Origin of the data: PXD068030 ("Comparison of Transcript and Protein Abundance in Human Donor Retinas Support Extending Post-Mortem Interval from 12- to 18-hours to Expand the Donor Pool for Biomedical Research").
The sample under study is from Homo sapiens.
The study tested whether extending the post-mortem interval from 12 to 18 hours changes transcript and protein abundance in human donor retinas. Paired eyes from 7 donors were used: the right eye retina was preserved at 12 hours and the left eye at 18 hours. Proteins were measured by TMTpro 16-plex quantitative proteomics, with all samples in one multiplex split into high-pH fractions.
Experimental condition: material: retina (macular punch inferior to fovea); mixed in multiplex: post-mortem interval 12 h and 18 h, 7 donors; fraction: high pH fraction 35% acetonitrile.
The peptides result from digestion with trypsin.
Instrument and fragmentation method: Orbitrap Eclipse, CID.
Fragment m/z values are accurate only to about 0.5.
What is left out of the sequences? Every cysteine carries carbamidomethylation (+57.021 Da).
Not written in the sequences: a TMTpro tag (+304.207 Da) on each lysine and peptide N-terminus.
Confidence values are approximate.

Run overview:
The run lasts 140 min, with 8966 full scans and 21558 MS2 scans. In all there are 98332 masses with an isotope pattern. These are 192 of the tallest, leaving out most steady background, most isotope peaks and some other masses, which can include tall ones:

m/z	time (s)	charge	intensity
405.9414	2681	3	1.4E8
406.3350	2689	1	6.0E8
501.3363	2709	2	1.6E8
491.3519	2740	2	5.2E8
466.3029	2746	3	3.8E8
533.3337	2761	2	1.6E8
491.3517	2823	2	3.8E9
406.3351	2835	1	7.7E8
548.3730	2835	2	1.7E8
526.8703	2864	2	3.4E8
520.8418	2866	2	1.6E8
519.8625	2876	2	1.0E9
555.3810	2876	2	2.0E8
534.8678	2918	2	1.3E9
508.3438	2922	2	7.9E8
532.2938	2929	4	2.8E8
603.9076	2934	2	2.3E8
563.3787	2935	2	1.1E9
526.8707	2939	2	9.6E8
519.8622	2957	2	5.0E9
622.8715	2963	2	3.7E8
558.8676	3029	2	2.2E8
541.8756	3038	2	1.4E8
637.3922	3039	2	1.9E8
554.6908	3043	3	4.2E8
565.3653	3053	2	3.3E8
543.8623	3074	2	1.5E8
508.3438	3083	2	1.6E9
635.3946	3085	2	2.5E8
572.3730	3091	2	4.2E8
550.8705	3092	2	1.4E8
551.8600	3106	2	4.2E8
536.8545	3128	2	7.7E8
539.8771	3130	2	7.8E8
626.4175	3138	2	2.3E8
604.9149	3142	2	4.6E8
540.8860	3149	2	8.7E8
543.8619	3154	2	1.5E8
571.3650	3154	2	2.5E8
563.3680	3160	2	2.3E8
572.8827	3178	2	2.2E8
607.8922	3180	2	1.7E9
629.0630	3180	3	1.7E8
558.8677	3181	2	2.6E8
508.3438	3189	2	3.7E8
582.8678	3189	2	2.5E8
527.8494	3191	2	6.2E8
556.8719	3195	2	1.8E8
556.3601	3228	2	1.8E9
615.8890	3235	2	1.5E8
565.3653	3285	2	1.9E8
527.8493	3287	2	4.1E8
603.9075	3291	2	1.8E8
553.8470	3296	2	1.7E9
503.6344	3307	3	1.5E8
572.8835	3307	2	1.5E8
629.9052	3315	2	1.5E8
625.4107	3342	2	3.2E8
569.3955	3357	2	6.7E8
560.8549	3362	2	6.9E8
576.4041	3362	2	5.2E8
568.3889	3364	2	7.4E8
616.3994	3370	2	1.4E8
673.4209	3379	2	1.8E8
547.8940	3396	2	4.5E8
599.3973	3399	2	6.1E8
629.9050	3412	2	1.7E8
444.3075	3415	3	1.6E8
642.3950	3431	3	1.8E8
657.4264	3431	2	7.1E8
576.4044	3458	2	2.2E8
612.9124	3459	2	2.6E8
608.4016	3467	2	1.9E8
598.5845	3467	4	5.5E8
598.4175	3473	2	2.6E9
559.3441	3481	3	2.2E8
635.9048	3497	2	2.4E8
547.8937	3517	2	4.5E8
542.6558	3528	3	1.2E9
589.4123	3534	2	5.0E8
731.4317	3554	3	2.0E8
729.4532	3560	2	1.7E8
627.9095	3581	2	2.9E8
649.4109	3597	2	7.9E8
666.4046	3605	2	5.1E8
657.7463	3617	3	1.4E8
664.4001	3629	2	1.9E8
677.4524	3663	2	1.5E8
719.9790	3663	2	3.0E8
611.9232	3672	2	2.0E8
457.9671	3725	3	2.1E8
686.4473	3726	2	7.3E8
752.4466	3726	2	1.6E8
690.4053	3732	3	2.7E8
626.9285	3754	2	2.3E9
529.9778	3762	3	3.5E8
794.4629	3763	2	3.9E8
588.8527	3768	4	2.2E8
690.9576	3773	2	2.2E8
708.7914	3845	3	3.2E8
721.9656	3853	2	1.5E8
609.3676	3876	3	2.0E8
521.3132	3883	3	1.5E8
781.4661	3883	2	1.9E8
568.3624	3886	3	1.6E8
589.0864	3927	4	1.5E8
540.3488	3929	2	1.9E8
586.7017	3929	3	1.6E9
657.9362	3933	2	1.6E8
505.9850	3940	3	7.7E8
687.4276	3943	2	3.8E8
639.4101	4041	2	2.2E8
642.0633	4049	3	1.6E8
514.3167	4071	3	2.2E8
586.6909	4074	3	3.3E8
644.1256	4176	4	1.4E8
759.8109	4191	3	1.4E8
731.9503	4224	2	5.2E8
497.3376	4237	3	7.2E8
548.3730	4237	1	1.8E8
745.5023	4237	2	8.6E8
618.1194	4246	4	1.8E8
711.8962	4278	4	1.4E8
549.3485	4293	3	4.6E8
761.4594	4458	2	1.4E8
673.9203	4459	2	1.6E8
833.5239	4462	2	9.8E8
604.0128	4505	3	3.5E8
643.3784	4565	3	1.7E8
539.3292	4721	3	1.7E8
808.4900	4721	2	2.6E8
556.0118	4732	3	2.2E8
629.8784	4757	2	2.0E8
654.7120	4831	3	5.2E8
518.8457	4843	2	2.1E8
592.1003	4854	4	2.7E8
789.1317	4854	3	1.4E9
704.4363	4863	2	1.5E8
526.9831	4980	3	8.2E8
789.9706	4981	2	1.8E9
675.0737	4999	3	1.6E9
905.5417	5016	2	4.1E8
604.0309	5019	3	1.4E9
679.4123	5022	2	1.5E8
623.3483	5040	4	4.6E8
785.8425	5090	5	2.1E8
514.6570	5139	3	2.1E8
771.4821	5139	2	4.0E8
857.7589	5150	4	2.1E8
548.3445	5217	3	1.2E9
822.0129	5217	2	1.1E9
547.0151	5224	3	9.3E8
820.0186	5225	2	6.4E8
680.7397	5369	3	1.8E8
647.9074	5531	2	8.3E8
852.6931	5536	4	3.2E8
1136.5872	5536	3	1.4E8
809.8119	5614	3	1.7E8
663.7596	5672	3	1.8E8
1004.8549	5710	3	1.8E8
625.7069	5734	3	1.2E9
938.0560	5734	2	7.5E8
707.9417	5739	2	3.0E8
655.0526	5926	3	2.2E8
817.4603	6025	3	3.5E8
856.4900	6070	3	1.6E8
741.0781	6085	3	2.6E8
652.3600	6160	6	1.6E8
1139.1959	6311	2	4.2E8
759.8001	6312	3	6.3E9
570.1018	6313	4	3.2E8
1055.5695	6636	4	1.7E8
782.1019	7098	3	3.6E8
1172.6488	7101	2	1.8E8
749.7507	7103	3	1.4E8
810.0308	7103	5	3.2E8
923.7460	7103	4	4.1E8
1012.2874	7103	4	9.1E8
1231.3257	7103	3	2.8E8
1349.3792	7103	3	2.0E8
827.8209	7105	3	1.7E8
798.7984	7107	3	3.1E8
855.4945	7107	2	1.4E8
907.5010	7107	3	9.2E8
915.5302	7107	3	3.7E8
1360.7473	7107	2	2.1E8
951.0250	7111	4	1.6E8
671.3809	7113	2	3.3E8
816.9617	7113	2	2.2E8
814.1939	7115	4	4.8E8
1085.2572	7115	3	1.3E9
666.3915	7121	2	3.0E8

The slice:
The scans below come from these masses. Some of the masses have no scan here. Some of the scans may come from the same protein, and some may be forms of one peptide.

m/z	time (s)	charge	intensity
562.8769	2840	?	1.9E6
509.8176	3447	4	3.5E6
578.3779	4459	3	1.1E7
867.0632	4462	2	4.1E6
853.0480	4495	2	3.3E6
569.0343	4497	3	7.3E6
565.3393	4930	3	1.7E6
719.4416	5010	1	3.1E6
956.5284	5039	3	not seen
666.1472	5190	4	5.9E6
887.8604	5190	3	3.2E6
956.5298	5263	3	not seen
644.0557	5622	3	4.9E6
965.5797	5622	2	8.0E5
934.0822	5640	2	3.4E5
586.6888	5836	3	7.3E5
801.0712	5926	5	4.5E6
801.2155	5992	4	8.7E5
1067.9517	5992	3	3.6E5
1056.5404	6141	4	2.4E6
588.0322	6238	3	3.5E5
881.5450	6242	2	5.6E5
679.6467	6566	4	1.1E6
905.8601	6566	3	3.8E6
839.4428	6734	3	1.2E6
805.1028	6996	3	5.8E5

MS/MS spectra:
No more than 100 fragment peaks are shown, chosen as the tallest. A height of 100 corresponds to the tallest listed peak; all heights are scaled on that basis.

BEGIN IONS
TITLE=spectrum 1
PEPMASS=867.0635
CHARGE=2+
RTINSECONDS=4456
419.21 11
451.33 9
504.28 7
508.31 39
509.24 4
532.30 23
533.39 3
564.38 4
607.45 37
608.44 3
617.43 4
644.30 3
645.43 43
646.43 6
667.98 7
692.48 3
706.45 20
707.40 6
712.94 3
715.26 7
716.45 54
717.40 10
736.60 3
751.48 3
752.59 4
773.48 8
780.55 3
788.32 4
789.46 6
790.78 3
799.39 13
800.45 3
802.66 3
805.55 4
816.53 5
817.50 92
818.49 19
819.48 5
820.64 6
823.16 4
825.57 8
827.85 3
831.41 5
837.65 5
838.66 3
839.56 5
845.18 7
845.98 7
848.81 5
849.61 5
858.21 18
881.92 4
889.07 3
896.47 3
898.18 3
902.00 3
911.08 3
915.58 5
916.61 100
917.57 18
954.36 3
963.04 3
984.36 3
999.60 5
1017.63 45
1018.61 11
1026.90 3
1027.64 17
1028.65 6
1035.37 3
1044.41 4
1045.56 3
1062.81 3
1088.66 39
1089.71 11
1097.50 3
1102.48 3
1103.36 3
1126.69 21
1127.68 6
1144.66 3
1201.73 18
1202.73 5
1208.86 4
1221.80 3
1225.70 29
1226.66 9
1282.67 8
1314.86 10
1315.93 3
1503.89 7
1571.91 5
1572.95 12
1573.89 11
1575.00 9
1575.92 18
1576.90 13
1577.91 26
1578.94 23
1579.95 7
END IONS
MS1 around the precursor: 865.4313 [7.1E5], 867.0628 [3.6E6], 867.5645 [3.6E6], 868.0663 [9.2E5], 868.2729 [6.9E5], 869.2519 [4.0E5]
Fragment annotation:
y(6)	916.61
b(5)	817.50
b(4)	716.45
y(7)	1017.63
b(3)	645.43
y(8)	1088.66
y(2)	508.31
y(3)	607.45
b(9)	1225.70
b(2)	532.30
b(8)	1126.69
y(4)	706.45
b(5) iso1	818.49
prec-18^2	858.21
y(9)	1201.73
y(6) iso1	917.57
b(7)	1027.64
b(5)-18	799.39
y(8) iso1	1089.71
y(7) iso1	1018.61
b(1)	419.21
y(10)	1314.86
b(4) iso1	717.40
y(1)	451.33
b(9) iso1	1226.66
b(10)	1282.67
a(2)	504.28
a(5)	789.46
b(8) iso1	1127.68
y(4) iso1	707.40
b(7) iso1	1028.65
b(3) iso1	646.43
y(9) iso1	1202.73
y(2) iso1	509.24
a(3)	617.43
b(6)-18	896.47
y(3) iso1	608.44
b(2) iso1	533.39
y(10) iso1	1315.93
Peptide call: NLLATPIVVGK
Posterior probability: 99%
Also possible: nothing close
From: Cone cGMP-specific 3',5'-cyclic phosphodiesterase subunit alpha' (PDE6C, P51160)

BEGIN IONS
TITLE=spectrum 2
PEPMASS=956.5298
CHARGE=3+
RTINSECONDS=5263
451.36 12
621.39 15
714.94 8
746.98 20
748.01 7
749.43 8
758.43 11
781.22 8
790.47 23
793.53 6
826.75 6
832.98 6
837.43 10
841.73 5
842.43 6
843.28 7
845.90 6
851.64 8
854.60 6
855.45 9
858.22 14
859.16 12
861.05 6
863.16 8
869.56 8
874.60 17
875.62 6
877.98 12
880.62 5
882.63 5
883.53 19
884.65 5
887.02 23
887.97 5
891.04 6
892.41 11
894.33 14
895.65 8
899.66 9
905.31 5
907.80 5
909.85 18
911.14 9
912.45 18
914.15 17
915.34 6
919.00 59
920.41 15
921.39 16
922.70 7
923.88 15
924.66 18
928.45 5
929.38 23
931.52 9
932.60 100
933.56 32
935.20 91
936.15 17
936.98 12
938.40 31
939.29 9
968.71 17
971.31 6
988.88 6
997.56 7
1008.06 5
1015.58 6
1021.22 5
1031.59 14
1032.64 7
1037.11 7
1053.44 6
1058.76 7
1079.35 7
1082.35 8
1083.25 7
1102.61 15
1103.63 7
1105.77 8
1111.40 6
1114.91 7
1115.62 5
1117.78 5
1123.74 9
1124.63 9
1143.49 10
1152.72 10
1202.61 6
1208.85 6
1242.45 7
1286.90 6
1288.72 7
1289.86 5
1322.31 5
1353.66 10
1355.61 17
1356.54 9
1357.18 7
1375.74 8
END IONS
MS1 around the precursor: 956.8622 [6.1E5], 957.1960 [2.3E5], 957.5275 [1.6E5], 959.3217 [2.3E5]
Fragment annotation:
y(6)	932.60
b(13)^2	919.00
y(6) iso1	933.56
b(11)^2	790.47
b(10)^2	746.98
b(12)^2	883.53
b(14)^2	968.71
b(12)-18^2	874.60
b(9)	1355.61
y(14)^2	920.41
y(3)	621.39
y(8)	1102.61
y(7)	1031.59
y(1)	451.36
b(18)^2	1152.72
b(7)	1143.49
b(9) iso1	1356.54
y(10)	1375.74
y(13)^2	863.16
b(8)	1242.45
y(9)	1288.72
y(8) iso1	1103.63
y(7) iso1	1032.64
y(9) iso1	1289.86
Peptide call: M[Oxidation]M[Oxidation]ITSQDVLHSWAVPTLGLK
Posterior probability: 99%
Also possible: nothing close
From: Cytochrome c oxidase subunit 2 (MT-CO2, P00403)

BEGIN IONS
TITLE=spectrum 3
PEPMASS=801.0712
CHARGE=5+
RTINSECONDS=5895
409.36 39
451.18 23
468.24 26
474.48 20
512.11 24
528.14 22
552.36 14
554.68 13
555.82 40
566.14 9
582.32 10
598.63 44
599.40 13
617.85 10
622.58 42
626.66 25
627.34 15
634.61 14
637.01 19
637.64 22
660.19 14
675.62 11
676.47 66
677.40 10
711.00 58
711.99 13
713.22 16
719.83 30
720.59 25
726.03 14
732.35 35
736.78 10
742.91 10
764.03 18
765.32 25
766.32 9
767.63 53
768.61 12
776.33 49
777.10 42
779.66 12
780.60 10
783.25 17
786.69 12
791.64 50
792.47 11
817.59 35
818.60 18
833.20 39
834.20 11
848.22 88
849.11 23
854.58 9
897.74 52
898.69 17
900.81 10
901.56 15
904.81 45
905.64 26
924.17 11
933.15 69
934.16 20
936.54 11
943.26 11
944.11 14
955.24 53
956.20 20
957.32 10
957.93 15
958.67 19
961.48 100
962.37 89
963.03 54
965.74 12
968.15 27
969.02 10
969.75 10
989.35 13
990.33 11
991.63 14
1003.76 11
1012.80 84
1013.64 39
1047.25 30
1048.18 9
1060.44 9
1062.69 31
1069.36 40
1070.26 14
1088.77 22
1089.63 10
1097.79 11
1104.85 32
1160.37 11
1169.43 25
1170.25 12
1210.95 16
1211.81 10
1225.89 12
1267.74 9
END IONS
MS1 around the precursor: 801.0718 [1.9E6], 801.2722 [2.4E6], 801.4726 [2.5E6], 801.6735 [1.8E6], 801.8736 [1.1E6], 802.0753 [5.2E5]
Fragment annotation:
y(12)^2	848.22
y(15)^2	1012.80
b(13)^2	933.15
b(8)^2	676.47
y(14)^2	955.24
b(12)^2	897.74
y(11)^2	791.64
b(6)^2	598.63
y(16)^2	1069.36
y(4)^2	409.36
b(11)^2	833.20
y(4)	817.59
y(17)^2	1104.85
b(9)^2	719.83
b(15)^2	1047.25
y(18)^2	1169.43
y(4) iso1	818.60
b(18)^2	1210.95
y(19)^2	1225.89
b(16)^2	1097.79
Peptide call: KEGNASGVSLLEALDTILPPTRPTDKPLR
Posterior probability: 99%
Also possible: nothing close
From: Elongation factor 1-alpha 2 (EEF1A2, Q05639)

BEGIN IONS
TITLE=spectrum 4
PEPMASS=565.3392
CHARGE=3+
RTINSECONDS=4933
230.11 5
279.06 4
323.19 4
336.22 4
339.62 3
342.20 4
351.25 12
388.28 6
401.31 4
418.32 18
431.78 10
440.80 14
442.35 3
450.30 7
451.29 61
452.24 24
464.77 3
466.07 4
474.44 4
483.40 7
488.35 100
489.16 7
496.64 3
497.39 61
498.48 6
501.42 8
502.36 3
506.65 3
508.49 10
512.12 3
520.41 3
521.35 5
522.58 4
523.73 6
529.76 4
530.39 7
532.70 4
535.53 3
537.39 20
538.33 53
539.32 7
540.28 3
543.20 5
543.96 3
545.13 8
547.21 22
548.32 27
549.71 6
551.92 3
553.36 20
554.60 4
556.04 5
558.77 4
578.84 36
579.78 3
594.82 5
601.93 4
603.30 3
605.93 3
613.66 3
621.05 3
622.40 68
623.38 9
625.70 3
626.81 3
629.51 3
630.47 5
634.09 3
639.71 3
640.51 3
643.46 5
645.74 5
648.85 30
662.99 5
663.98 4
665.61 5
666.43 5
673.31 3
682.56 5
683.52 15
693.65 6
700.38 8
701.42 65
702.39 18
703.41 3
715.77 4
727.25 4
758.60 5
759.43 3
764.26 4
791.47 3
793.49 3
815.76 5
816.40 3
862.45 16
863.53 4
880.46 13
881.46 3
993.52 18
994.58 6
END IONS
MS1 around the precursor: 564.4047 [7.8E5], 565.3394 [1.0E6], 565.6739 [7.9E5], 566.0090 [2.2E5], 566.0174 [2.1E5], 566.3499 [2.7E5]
Fragment annotation:
b(6)-18^2	488.35
y(3)	701.42
y(1)	451.29
b(6)^2	497.39
y(2)	538.33
b(7)^2	578.84
b(2)-17	548.32
a(2)	537.39
y(3) iso1	702.39
b(6)	993.52
b(5)-18	862.45
b(5)^2	440.80
b(5)	880.46
y(3)^2	351.25
b(5)-18^2	431.78
y(2) iso1	539.32
b(6) iso1	994.58
b(5)-18 iso1	863.53
b(5) iso1	881.46
b(4)	793.49
Peptide call: FLIDSIYSK
Posterior probability: 99%
Also possible: nothing close
From: Ran-binding protein 6 (RANBP6, O60518)

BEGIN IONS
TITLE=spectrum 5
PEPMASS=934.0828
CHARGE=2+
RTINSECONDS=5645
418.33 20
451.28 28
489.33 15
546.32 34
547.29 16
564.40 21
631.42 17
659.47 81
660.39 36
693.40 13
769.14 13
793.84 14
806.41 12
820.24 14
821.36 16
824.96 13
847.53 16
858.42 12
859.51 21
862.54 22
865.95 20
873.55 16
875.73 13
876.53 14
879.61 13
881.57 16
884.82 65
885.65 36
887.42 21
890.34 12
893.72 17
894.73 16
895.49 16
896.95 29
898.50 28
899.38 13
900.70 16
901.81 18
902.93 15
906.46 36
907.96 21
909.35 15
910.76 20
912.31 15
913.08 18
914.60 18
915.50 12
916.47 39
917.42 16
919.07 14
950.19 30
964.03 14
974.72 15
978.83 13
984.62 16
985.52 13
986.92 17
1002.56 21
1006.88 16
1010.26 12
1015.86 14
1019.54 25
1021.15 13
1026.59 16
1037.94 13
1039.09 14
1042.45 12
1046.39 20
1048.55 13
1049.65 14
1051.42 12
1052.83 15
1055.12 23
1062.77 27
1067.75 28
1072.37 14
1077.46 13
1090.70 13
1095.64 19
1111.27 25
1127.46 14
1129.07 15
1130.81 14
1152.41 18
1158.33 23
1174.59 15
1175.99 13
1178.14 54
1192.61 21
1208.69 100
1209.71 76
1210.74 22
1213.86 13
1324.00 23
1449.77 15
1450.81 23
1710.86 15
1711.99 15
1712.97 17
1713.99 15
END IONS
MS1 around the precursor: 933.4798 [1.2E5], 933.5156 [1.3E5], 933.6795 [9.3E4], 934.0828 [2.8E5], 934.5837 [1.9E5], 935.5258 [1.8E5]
Fragment annotation:
y(8)	1208.69
b(4)	659.47
y(8) iso1	1209.71
b(4) iso1	660.39
b(3)	546.32
y(1)	451.28
y(2)	564.40
b(1)	418.33
b(7)	914.60
a(4)	631.42
b(3) iso1	547.29
y(11)	1449.77
b(2)	489.33
y(3)	693.40
b(7) iso1	915.50
y(4)	806.41
Peptide call: IAGIPSAFLELK
Posterior probability: 99%
Also possible: nothing close
From: Serine/arginine repetitive matrix protein 1 (SRRM1, Q8IYB3)

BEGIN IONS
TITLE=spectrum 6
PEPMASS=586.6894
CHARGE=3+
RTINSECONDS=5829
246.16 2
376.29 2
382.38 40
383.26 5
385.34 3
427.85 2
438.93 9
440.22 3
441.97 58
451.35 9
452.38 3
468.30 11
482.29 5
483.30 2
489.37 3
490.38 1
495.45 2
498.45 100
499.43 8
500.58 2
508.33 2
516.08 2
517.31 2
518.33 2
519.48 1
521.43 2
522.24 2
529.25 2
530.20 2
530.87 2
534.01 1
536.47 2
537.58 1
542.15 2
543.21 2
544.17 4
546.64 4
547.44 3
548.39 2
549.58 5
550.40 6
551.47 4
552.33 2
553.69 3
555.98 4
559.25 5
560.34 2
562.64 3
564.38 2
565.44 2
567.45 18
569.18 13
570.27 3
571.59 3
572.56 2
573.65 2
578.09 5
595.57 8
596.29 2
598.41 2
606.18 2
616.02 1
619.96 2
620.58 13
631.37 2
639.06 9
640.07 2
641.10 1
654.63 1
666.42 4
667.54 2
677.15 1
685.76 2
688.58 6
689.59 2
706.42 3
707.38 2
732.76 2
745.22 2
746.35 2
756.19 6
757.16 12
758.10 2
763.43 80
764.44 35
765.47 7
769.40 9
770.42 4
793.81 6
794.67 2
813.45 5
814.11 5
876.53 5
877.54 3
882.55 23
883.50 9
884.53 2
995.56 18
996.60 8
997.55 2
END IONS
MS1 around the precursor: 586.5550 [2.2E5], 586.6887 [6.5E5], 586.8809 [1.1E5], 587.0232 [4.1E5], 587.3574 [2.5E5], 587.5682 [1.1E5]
Fragment annotation:
b(6)^2	498.45
y(7)	763.43
b(5)^2	441.97
y(7)^2	382.38
y(7) iso1	764.44
b(5)	882.55
b(6)	995.56
y(11)^2	620.58
b(11)^2	757.16
b(5) iso1	883.50
b(9)^2	639.06
y(8)^2	438.93
b(4)	769.40
b(6) iso1	996.60
y(4)	482.29
y(8)	876.53
b(12)^2	813.45
b(4) iso1	770.42
y(6)	666.42
y(8) iso1	877.54
y(9)^2	495.45
y(6) iso1	667.54
y(4) iso1	483.30
Peptide call: TLSYLLPAIVHIN
Posterior probability: 99%
Also possible: nothing close
From: Probable ATP-dependent RNA helicase DDX5 (DDX5, P17844)

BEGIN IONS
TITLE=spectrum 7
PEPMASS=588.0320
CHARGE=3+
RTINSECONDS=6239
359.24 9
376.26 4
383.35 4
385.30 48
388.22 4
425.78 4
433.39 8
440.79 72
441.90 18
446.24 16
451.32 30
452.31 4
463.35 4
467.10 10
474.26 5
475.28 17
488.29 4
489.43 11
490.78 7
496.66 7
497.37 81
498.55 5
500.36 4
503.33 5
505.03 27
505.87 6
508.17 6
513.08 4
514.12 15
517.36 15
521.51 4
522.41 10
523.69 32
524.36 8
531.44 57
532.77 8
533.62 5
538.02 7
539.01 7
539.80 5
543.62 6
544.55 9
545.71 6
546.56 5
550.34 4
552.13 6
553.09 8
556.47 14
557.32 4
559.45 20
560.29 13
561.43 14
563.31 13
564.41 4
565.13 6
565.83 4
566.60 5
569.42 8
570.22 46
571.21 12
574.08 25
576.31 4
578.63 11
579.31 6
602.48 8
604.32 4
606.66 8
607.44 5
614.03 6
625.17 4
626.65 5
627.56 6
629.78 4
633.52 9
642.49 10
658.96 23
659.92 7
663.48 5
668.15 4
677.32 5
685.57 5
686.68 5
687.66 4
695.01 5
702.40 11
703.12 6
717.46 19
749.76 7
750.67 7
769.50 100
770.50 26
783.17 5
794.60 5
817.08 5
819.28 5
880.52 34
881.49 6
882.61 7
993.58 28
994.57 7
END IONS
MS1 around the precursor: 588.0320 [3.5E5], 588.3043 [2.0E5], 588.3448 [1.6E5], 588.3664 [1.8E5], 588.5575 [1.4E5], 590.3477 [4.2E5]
Fragment annotation:
y(7)	769.50
b(6)^2	497.37
b(5)^2	440.79
y(7)^2	385.30
b(5)	880.52
y(9)^2	523.69
b(6)	993.58
y(7) iso1	770.50
b(9)^2	658.96
y(5)	559.45
b(4)	717.46
b(2)	475.28
y(4)	446.24
b(10)^2	702.40
y(3)	359.24
y(8)	882.61
b(6) iso1	994.57
b(5) iso1	881.49
b(3)	604.32
Peptide call: VAELYLPLLSIAR
Posterior probability: 99%
Also possible: nothing close
From: Dedicator of cytokinesis protein 6 (DOCK6, Q96HP0)

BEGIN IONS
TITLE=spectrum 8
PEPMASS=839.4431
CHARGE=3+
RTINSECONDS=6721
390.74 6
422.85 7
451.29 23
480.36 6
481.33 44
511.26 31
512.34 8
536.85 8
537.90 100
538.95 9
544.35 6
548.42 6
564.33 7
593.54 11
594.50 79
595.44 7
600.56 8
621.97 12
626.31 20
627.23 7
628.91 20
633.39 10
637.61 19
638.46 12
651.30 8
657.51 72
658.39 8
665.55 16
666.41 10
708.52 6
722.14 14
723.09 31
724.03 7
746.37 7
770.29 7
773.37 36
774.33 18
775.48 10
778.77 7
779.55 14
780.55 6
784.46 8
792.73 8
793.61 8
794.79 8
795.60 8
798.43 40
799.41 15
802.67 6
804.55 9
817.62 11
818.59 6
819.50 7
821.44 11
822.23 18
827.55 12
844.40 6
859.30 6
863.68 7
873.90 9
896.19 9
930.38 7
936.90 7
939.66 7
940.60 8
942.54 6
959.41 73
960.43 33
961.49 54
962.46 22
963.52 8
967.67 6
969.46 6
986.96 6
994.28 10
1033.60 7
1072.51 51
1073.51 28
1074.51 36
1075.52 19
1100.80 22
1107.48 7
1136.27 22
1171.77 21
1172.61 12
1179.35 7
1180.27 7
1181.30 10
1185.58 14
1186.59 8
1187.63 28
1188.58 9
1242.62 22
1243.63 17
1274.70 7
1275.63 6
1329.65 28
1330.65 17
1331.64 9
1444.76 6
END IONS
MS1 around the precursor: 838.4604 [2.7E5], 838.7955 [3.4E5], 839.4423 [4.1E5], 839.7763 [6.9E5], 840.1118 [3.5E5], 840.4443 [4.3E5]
Fragment annotation:
b(7)^2	537.90
b(8)^2	594.50
y(9)	959.41
b(10)-18^2	657.51
b(6)	961.49
y(10)	1072.51
b(5)	798.43
b(7)	1074.51
y(7)	773.37
y(9) iso1	960.43
y(5)	511.26
b(11)^2	723.09
b(8)	1187.63
y(10) iso1	1073.51
y(13)	1329.65
y(12)	1242.62
b(6) iso1	962.46
b(19)^2	1136.27
b(18)^2	1100.80
b(20)^2	1171.77
y(6)	626.31
b(7) iso1	1075.52
y(7) iso1	774.33
y(13) iso1	1330.65
y(12) iso1	1243.63
y(13)^2	665.55
b(5) iso1	799.41
b(12)^2	779.55
y(14)^2	722.14
y(11)	1185.58
y(12)^2	621.97
y(11)^2	593.54
b(4)-18	633.39
b(8) iso1	1188.58
y(5) iso1	512.34
b(4)	651.30
y(11) iso1	1186.59
y(10)^2	536.85
y(8)^2	422.85
b(3)	564.33
b(9)	1274.70
y(6) iso1	627.23
b(11)	1444.76
b(9) iso1	1275.63
y(8)	844.40
y(9)^2	480.36
Peptide call: TASSFYLLSGLLDAFDGHAAR
Posterior probability: 99%
Also possible: nothing close
From: CDP-diacylglycerol--inositol 3-phosphatidyltransferase (CDIPT, O14735)

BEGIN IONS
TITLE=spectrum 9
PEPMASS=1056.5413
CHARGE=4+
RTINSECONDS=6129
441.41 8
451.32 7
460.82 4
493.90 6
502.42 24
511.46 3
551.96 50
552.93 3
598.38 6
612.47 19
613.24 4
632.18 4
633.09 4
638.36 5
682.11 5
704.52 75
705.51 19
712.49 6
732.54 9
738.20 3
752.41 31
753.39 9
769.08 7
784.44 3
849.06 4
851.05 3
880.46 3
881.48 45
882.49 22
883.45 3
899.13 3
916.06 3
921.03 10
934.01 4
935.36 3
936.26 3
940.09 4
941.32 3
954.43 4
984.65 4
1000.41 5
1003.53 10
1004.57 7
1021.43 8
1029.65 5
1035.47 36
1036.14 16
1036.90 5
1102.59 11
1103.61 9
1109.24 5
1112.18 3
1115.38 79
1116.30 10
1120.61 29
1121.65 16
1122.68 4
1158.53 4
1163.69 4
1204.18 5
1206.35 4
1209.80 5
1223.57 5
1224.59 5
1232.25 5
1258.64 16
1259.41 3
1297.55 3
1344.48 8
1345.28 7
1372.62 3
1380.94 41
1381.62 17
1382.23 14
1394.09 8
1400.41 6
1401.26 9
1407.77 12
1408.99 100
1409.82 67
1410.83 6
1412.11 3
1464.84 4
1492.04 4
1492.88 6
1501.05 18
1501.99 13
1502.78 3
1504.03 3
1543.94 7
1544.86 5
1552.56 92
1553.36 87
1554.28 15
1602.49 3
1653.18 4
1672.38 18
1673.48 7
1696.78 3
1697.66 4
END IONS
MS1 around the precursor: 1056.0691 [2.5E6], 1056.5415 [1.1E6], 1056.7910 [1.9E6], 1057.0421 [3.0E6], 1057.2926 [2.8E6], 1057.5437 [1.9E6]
Fragment annotation:
b(23)^2	1408.99
y(24)^2	1552.56
y(9)^2	704.52
y(4)	881.48
y(21)^2	1380.94
y(24)^3	1035.47
b(4)	752.41
b(8)	1120.61
y(4) iso1	882.49
y(7)^2	612.47
b(25)^2	1501.05
b(8) iso1	1121.65
y(9)	1407.77
b(8)-18	1102.59
b(7)-18	1003.53
y(21)^3	921.03
b(4) iso1	753.39
b(11)^2	732.54
b(7)	1021.43
y(1)	451.32
y(2)	598.38
y(18)^2	1232.25
b(3)	638.36
y(3)	784.44
Peptide call: IGYNPATVPFVPISGWHGDNM[Oxidation]LEPSPNMPWFK
Posterior probability: 98%
Also possible: nothing close
From: Elongation factor 1-alpha 2 (EEF1A2, Q05639)

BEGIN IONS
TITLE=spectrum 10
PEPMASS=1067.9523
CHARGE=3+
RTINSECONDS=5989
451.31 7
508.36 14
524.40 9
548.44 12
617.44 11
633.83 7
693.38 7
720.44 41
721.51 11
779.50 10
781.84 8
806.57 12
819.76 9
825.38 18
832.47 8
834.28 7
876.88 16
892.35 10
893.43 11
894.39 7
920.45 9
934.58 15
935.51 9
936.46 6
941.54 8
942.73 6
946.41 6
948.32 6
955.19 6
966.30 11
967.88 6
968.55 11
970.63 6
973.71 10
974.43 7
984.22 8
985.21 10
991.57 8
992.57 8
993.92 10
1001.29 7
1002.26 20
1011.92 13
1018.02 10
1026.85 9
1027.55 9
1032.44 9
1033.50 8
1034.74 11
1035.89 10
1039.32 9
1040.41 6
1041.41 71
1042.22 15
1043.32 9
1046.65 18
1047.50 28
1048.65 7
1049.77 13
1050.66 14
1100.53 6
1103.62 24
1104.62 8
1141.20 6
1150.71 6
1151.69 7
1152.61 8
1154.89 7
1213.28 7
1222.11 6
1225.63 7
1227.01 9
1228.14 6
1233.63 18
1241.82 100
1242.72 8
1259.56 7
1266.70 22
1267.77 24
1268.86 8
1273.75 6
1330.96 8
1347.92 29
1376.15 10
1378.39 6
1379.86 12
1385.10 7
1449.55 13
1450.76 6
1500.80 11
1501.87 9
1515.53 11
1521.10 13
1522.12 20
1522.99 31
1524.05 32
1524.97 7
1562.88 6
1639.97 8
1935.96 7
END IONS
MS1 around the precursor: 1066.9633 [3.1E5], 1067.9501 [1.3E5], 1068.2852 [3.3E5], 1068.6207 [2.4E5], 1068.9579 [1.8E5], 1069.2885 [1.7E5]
Fragment annotation:
b(16)^2	1241.82
y(4)	720.44
b(18)^2	1347.92
b(7)	1047.50
y(6)	1266.70
b(8)	1233.63
b(6)	934.58
y(2)	508.36
y(7)	1379.86
b(5)	806.57
b(8)^2	617.44
b(14)^2	968.55
y(4) iso1	721.51
y(12)^2	985.21
b(6) iso1	935.51
b(7)^2	524.40
y(5)	1152.61
y(9)	1639.97
y(11)^2	941.54
b(11)^2	781.84
b(14)	1935.96
y(6)^2	633.83
b(4)	693.38
y(1)	451.31
b(7) iso1	1048.65
b(11)	1562.88
Peptide call: ETTGIQIWSEIFLINKPDGK
Posterior probability: 99%
Also possible: nothing close
From: Atlastin-1 (ATL1, Q8WXF7)

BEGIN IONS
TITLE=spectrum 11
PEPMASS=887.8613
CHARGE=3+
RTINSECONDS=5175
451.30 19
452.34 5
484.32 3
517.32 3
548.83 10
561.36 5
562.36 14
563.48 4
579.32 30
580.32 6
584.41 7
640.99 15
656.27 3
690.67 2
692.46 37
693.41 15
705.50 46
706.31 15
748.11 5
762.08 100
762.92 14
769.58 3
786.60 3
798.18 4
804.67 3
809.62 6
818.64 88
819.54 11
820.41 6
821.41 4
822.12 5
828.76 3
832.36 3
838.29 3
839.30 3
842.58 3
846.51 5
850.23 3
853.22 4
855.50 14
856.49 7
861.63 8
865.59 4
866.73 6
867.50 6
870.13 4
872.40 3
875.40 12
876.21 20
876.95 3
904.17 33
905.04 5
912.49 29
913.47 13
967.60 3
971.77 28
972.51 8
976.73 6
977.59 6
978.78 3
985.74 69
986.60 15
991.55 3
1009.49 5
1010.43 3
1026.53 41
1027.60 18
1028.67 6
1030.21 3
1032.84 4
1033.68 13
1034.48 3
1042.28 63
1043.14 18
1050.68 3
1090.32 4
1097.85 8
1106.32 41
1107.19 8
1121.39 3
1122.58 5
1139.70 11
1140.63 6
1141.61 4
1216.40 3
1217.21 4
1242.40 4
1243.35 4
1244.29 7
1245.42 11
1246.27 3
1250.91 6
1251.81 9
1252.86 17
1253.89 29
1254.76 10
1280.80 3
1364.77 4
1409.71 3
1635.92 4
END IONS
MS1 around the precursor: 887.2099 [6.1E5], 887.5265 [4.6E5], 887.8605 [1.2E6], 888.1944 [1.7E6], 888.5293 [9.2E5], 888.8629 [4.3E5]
Fragment annotation:
b(8)^2	762.08
b(9)^2	818.64
b(12)^2	985.74
b(13)^2	1042.28
b(7)^2	705.50
y(6)	1026.53
b(14)^2	1106.32
y(3)	692.46
b(11)^2	904.17
y(2)	579.32
y(5)	912.49
y(1)	451.30
y(6) iso1	1027.60
y(8)	1252.86
b(6)^2	640.99
y(3) iso1	693.41
y(4)	855.50
y(2)-17	562.36
y(5) iso1	913.47
b(10)^2	875.40
y(7) or a(5)	1139.70
b(4)^2	548.83
y(4) iso1	856.49
y(2) iso1	580.32
y(6)-17	1009.49
y(10)^2	748.11
y(1) iso1	452.34
y(2)-17 iso1	563.48
y(9)-17	1364.77
b(9)	1635.92
b(6)	1280.80
b(7)	1409.71
b(3)^2	484.32
y(6)-17 iso1	1010.43
b(3)	967.60
Peptide call: TKEEALELINGYIQK
Posterior probability: 99%
Also possible: nothing close
From: Peptidyl-prolyl cis-trans isomerase NIMA-interacting 1 (PIN1, Q13526)

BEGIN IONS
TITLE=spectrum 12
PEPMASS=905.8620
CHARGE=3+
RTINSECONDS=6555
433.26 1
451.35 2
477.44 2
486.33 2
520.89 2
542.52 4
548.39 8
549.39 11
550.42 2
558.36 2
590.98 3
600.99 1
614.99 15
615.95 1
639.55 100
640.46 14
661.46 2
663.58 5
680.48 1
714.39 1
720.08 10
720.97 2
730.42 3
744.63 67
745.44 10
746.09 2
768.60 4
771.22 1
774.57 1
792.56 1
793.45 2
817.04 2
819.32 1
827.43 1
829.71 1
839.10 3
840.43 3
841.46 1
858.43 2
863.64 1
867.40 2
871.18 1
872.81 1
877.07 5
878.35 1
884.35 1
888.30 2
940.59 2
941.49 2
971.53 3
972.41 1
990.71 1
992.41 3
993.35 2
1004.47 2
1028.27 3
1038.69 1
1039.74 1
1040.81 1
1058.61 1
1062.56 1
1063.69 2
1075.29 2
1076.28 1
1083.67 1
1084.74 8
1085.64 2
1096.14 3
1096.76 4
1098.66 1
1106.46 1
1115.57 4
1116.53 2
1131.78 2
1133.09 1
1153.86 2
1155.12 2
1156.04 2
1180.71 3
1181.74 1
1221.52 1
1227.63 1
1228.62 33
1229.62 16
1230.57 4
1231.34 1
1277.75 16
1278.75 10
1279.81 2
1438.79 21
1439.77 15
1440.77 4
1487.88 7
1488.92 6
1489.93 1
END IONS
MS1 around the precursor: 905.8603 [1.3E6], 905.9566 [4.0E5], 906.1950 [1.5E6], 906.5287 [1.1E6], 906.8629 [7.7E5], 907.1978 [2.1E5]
Fragment annotation:
y(9)^2	639.55
y(11)^2	744.63
b(9)	1228.62
b(11)	1438.79
b(9) iso1	1229.62
y(9)	1277.75
b(11) iso1	1439.77
b(9)^2	614.99
b(2)-18 or b(8)-18^2	549.39
b(11)^2	720.08
y(9) iso1	1278.75
b(18)^2	1084.74
y(2)	548.39
y(11)	1487.88
y(11) iso1	1488.92
b(10)^2	663.58
b(8)	1115.57
b(12)^2	768.60
y(7)^2	542.52
y(8)	1180.71
b(17)^2	1028.27
y(8)^2	590.98
b(6)	971.53
b(5)-18	840.43
y(3)	661.46
y(18)^2	1075.29
b(8) iso1	1116.53
y(8) iso1	1181.74
b(5)-18 iso1	841.46
b(6) iso1	972.41
Peptide call: DFFGSISGIPLPPPPDLLPK
Posterior probability: 99%
Also possible: nothing close
From: Beta-galactosidase-1-like protein 2 (GLB1L2, Q8IW92)

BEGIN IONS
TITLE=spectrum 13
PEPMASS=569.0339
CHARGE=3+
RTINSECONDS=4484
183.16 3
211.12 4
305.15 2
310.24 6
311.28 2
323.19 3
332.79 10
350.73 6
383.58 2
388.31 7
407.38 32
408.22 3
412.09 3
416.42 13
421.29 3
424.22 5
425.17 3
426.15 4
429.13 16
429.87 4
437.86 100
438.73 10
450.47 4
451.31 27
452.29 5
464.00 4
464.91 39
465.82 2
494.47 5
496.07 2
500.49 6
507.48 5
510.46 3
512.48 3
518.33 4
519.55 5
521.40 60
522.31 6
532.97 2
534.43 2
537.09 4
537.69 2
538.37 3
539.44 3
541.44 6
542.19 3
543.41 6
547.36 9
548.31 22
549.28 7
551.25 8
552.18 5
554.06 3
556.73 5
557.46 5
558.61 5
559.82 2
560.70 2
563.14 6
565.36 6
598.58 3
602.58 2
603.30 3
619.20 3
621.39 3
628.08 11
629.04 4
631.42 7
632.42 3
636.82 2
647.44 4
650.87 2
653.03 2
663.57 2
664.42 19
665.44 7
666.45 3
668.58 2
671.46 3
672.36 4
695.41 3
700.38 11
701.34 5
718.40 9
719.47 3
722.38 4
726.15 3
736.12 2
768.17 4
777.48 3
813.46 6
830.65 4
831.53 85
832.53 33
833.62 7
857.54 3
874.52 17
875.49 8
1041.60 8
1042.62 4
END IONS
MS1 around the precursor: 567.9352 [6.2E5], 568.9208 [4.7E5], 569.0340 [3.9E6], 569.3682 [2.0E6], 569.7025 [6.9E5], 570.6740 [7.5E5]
Fragment annotation:
y(5)^2	437.86
b(5)	831.53
b(7)^2	521.40
b(6)^2	464.91
b(5) iso1	832.53
b(5)-18^2	407.38
y(1)	451.31
y(2)-17	548.31
y(3)	664.42
y(5)	874.52
b(5)^2	416.42
b(9)^2	628.08
b(4)-18	700.38
y(3)^2	332.79
b(4)	718.40
y(2)-18	547.36
y(5) iso1	875.49
b(7)	1041.60
b(3)	631.42
y(2)-17 iso1	549.28
y(3) iso1	665.44
y(2)	565.36
y(1) iso1	452.29
b(4)-18 iso1	701.34
b(7) iso1	1042.62
b(2)	518.33
y(4)	777.48
b(4) iso1	719.47
b(3) iso1	632.42
Peptide call: NVLSLPIVNK
Posterior probability: 99%
Also possible: nothing close
From: Cone cGMP-specific 3',5'-cyclic phosphodiesterase subunit alpha' (PDE6C, P51160)

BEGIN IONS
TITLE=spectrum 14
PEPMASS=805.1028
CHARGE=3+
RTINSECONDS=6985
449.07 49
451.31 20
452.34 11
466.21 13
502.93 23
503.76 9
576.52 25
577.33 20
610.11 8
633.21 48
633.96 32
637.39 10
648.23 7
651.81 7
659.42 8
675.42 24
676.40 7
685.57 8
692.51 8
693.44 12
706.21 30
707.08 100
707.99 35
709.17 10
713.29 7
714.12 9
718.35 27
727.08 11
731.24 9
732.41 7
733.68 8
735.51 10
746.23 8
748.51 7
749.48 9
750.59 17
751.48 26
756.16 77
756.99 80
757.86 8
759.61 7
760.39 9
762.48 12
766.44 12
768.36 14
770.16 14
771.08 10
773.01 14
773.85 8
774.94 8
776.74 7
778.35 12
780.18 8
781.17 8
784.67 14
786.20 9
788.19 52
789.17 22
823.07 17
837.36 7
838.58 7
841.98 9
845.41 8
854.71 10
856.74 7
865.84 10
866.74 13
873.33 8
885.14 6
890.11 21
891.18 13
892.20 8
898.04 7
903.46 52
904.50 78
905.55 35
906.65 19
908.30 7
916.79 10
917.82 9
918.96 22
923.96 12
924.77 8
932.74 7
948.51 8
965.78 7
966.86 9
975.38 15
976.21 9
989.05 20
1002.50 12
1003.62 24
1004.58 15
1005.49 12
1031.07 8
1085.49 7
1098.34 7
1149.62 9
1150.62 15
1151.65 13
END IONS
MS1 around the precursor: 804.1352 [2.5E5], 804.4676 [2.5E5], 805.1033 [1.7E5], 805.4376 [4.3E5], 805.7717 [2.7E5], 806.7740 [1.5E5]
Fragment annotation:
b(10)^2	756.16
y(8)	903.46
y(4)	466.21
y(9)	1002.50
y(10)	1149.62
y(6)	692.51
b(5)-18	873.33
b(3)	648.23
Peptide call: MPDENIFLFVPNLIGYAR
Posterior probability: 90%
Also possible: nothing close
From: CDP-diacylglycerol--inositol 3-phosphatidyltransferase (CDIPT, O14735)

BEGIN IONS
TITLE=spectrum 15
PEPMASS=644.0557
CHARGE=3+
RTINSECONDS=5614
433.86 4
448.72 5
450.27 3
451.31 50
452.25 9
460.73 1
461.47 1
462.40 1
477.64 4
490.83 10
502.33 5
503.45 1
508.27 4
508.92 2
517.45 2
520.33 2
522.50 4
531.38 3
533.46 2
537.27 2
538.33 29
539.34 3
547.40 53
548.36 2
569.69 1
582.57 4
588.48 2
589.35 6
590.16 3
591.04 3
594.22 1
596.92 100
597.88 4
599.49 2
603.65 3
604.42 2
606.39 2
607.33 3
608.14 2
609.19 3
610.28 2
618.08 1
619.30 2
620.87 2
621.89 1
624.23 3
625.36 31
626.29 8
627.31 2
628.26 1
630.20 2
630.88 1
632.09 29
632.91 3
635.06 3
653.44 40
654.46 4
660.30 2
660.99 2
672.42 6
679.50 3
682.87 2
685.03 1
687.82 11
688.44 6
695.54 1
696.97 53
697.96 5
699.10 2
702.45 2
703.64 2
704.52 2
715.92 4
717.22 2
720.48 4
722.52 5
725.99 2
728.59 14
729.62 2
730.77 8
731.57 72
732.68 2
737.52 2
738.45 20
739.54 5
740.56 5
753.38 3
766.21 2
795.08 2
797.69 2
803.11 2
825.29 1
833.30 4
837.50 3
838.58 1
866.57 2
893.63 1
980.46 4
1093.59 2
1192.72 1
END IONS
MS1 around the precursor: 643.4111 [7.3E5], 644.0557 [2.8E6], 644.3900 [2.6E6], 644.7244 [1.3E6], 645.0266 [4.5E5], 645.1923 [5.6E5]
Fragment annotation:
b(8)^2	596.92
b(11)-18^2	731.57
b(10)^2	696.97
b(7)^2	547.40
y(1)	451.31
b(9)^2	653.44
y(3)	625.36
y(2)	538.33
y(4)	738.45
b(10)-18^2	687.82
b(6)^2	490.83
y(1) iso1	452.25
y(8)^2	589.35
y(4) iso1	739.54
b(6)	980.46
y(4)-18	720.48
y(2) iso1	539.34
y(5)	837.50
b(4)	753.38
y(3)-18	607.33
b(7)	1093.59
y(2)-18	520.33
y(5) iso1	838.58
Peptide call: YGEVLNLVLSSK
Posterior probability: 99%
Also possible: nothing close
From: DnaJ homolog subfamily C member 17 (DNAJC17, Q9NVM6)

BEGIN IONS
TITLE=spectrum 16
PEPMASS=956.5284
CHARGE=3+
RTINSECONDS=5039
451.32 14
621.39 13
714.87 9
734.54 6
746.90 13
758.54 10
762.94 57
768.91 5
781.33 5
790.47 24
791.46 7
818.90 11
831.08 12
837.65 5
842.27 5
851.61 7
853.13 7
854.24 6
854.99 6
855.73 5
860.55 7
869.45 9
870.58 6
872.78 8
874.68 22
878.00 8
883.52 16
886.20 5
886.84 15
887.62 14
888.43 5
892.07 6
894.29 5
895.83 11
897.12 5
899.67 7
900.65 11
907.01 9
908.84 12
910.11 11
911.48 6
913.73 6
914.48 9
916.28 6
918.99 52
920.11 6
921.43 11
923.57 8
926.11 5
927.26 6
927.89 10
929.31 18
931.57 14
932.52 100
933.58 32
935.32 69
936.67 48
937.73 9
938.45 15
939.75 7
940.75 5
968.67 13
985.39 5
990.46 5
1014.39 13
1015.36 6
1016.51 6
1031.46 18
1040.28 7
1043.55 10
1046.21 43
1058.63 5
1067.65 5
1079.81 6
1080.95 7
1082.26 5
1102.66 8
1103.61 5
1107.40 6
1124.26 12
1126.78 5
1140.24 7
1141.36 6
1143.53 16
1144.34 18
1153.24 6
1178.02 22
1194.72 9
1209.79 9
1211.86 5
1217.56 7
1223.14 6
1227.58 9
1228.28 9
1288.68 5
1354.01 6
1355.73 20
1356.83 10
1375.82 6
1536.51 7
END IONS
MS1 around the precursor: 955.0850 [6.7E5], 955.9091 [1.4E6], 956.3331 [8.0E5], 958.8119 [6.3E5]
The same precursor as scan 2, but 4 min earlier. Shared peaks include that scan's b(13)^2, b(14)^2, y(1), y(3), y(6), y(8), y(9) and y(10).
Fragment annotation:
y(6)	932.52
b(13)^2	918.99
y(6) iso1	933.58
b(11)^2	790.47
b(9)	1355.73
b(12)^2	883.52
b(7)	1143.53
y(1)	451.32
b(10)^2	746.90
y(3)	621.39
b(14)^2	968.67
b(17)^2	1124.26
b(13)-18^2	910.11
b(9) iso1	1356.83
y(8)	1102.66
y(10)	1375.82
y(4)	734.54
b(16)^2	1067.65
y(8) iso1	1103.61
y(9)	1288.68
Peptide call: M[Oxidation]M[Oxidation]ITSQDVLHSWAVPTLGLK
Posterior probability: 99%
Also possible: nothing close
From: Cytochrome c oxidase subunit 2 (MT-CO2, P00403)

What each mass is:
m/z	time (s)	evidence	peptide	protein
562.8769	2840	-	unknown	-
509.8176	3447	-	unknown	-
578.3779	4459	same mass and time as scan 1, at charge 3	NLLATPIVVGK	PDE6C
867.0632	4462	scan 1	NLLATPIVVGK	PDE6C
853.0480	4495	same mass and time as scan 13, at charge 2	NVLSLPIVNK	PDE6C
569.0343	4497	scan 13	NVLSLPIVNK	PDE6C
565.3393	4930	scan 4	FLIDSIYSK	RANBP6
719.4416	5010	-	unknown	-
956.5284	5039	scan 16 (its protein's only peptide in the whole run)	M[Oxidation]M[Oxidation]ITSQDVLHSWAVPTLGLK	MT-CO2 (rests on one peptide)
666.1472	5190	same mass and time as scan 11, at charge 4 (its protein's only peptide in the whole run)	TKEEALELINGYIQK	PIN1 (rests on one peptide)
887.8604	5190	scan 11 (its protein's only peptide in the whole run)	TKEEALELINGYIQK	PIN1 (rests on one peptide)
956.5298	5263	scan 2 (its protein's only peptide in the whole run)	M[Oxidation]M[Oxidation]ITSQDVLHSWAVPTLGLK	MT-CO2 (rests on one peptide)
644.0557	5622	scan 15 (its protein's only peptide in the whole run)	YGEVLNLVLSSK	DNAJC17 (rests on one peptide)
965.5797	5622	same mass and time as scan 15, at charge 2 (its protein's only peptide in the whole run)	YGEVLNLVLSSK	DNAJC17 (rests on one peptide)
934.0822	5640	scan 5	IAGIPSAFLELK	SRRM1
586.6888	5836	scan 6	TLSYLLPAIVHIN	DDX5
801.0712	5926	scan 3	KEGNASGVSLLEALDTILPPTRPTDKPLR	EEF1A2
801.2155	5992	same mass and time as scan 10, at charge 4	ETTGIQIWSEIFLINKPDGK	ATL1
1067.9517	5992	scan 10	ETTGIQIWSEIFLINKPDGK	ATL1
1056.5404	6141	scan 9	IGYNPATVPFVPISGWHGDNM[Oxidation]LEPSPNMPWFK	EEF1A2
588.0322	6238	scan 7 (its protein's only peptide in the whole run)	VAELYLPLLSIAR	DOCK6 (rests on one peptide)
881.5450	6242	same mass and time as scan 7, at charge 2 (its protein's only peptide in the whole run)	VAELYLPLLSIAR	DOCK6 (rests on one peptide)
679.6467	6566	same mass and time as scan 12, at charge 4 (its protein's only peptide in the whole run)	DFFGSISGIPLPPPPDLLPK	GLB1L2 (rests on one peptide)
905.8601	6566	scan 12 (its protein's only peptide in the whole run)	DFFGSISGIPLPPPPDLLPK	GLB1L2 (rests on one peptide)
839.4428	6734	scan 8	TASSFYLLSGLLDAFDGHAAR	CDIPT
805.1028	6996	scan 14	MPDENIFLFVPNLIGYAR	CDIPT

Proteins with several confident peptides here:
- Scans 1 and 13: 2 peptides of Cone cGMP-specific 3',5'-cyclic phosphodiesterase subunit alpha' (PDE6C, P51160). These scans cover residues 178-188 and 386-395 of its 858 residues.
- Scans 3 and 9: 2 peptides of Elongation factor 1-alpha 2 (EEF1A2, Q05639). These scans cover residues 181-212 and 219-247 of its 463 residues.
- Scans 8 and 14: 2 peptides of CDP-diacylglycerol--inositol 3-phosphatidyltransferase (CDIPT, O14735). These scans cover residues 1-18 and 35-55 of its 213 residues.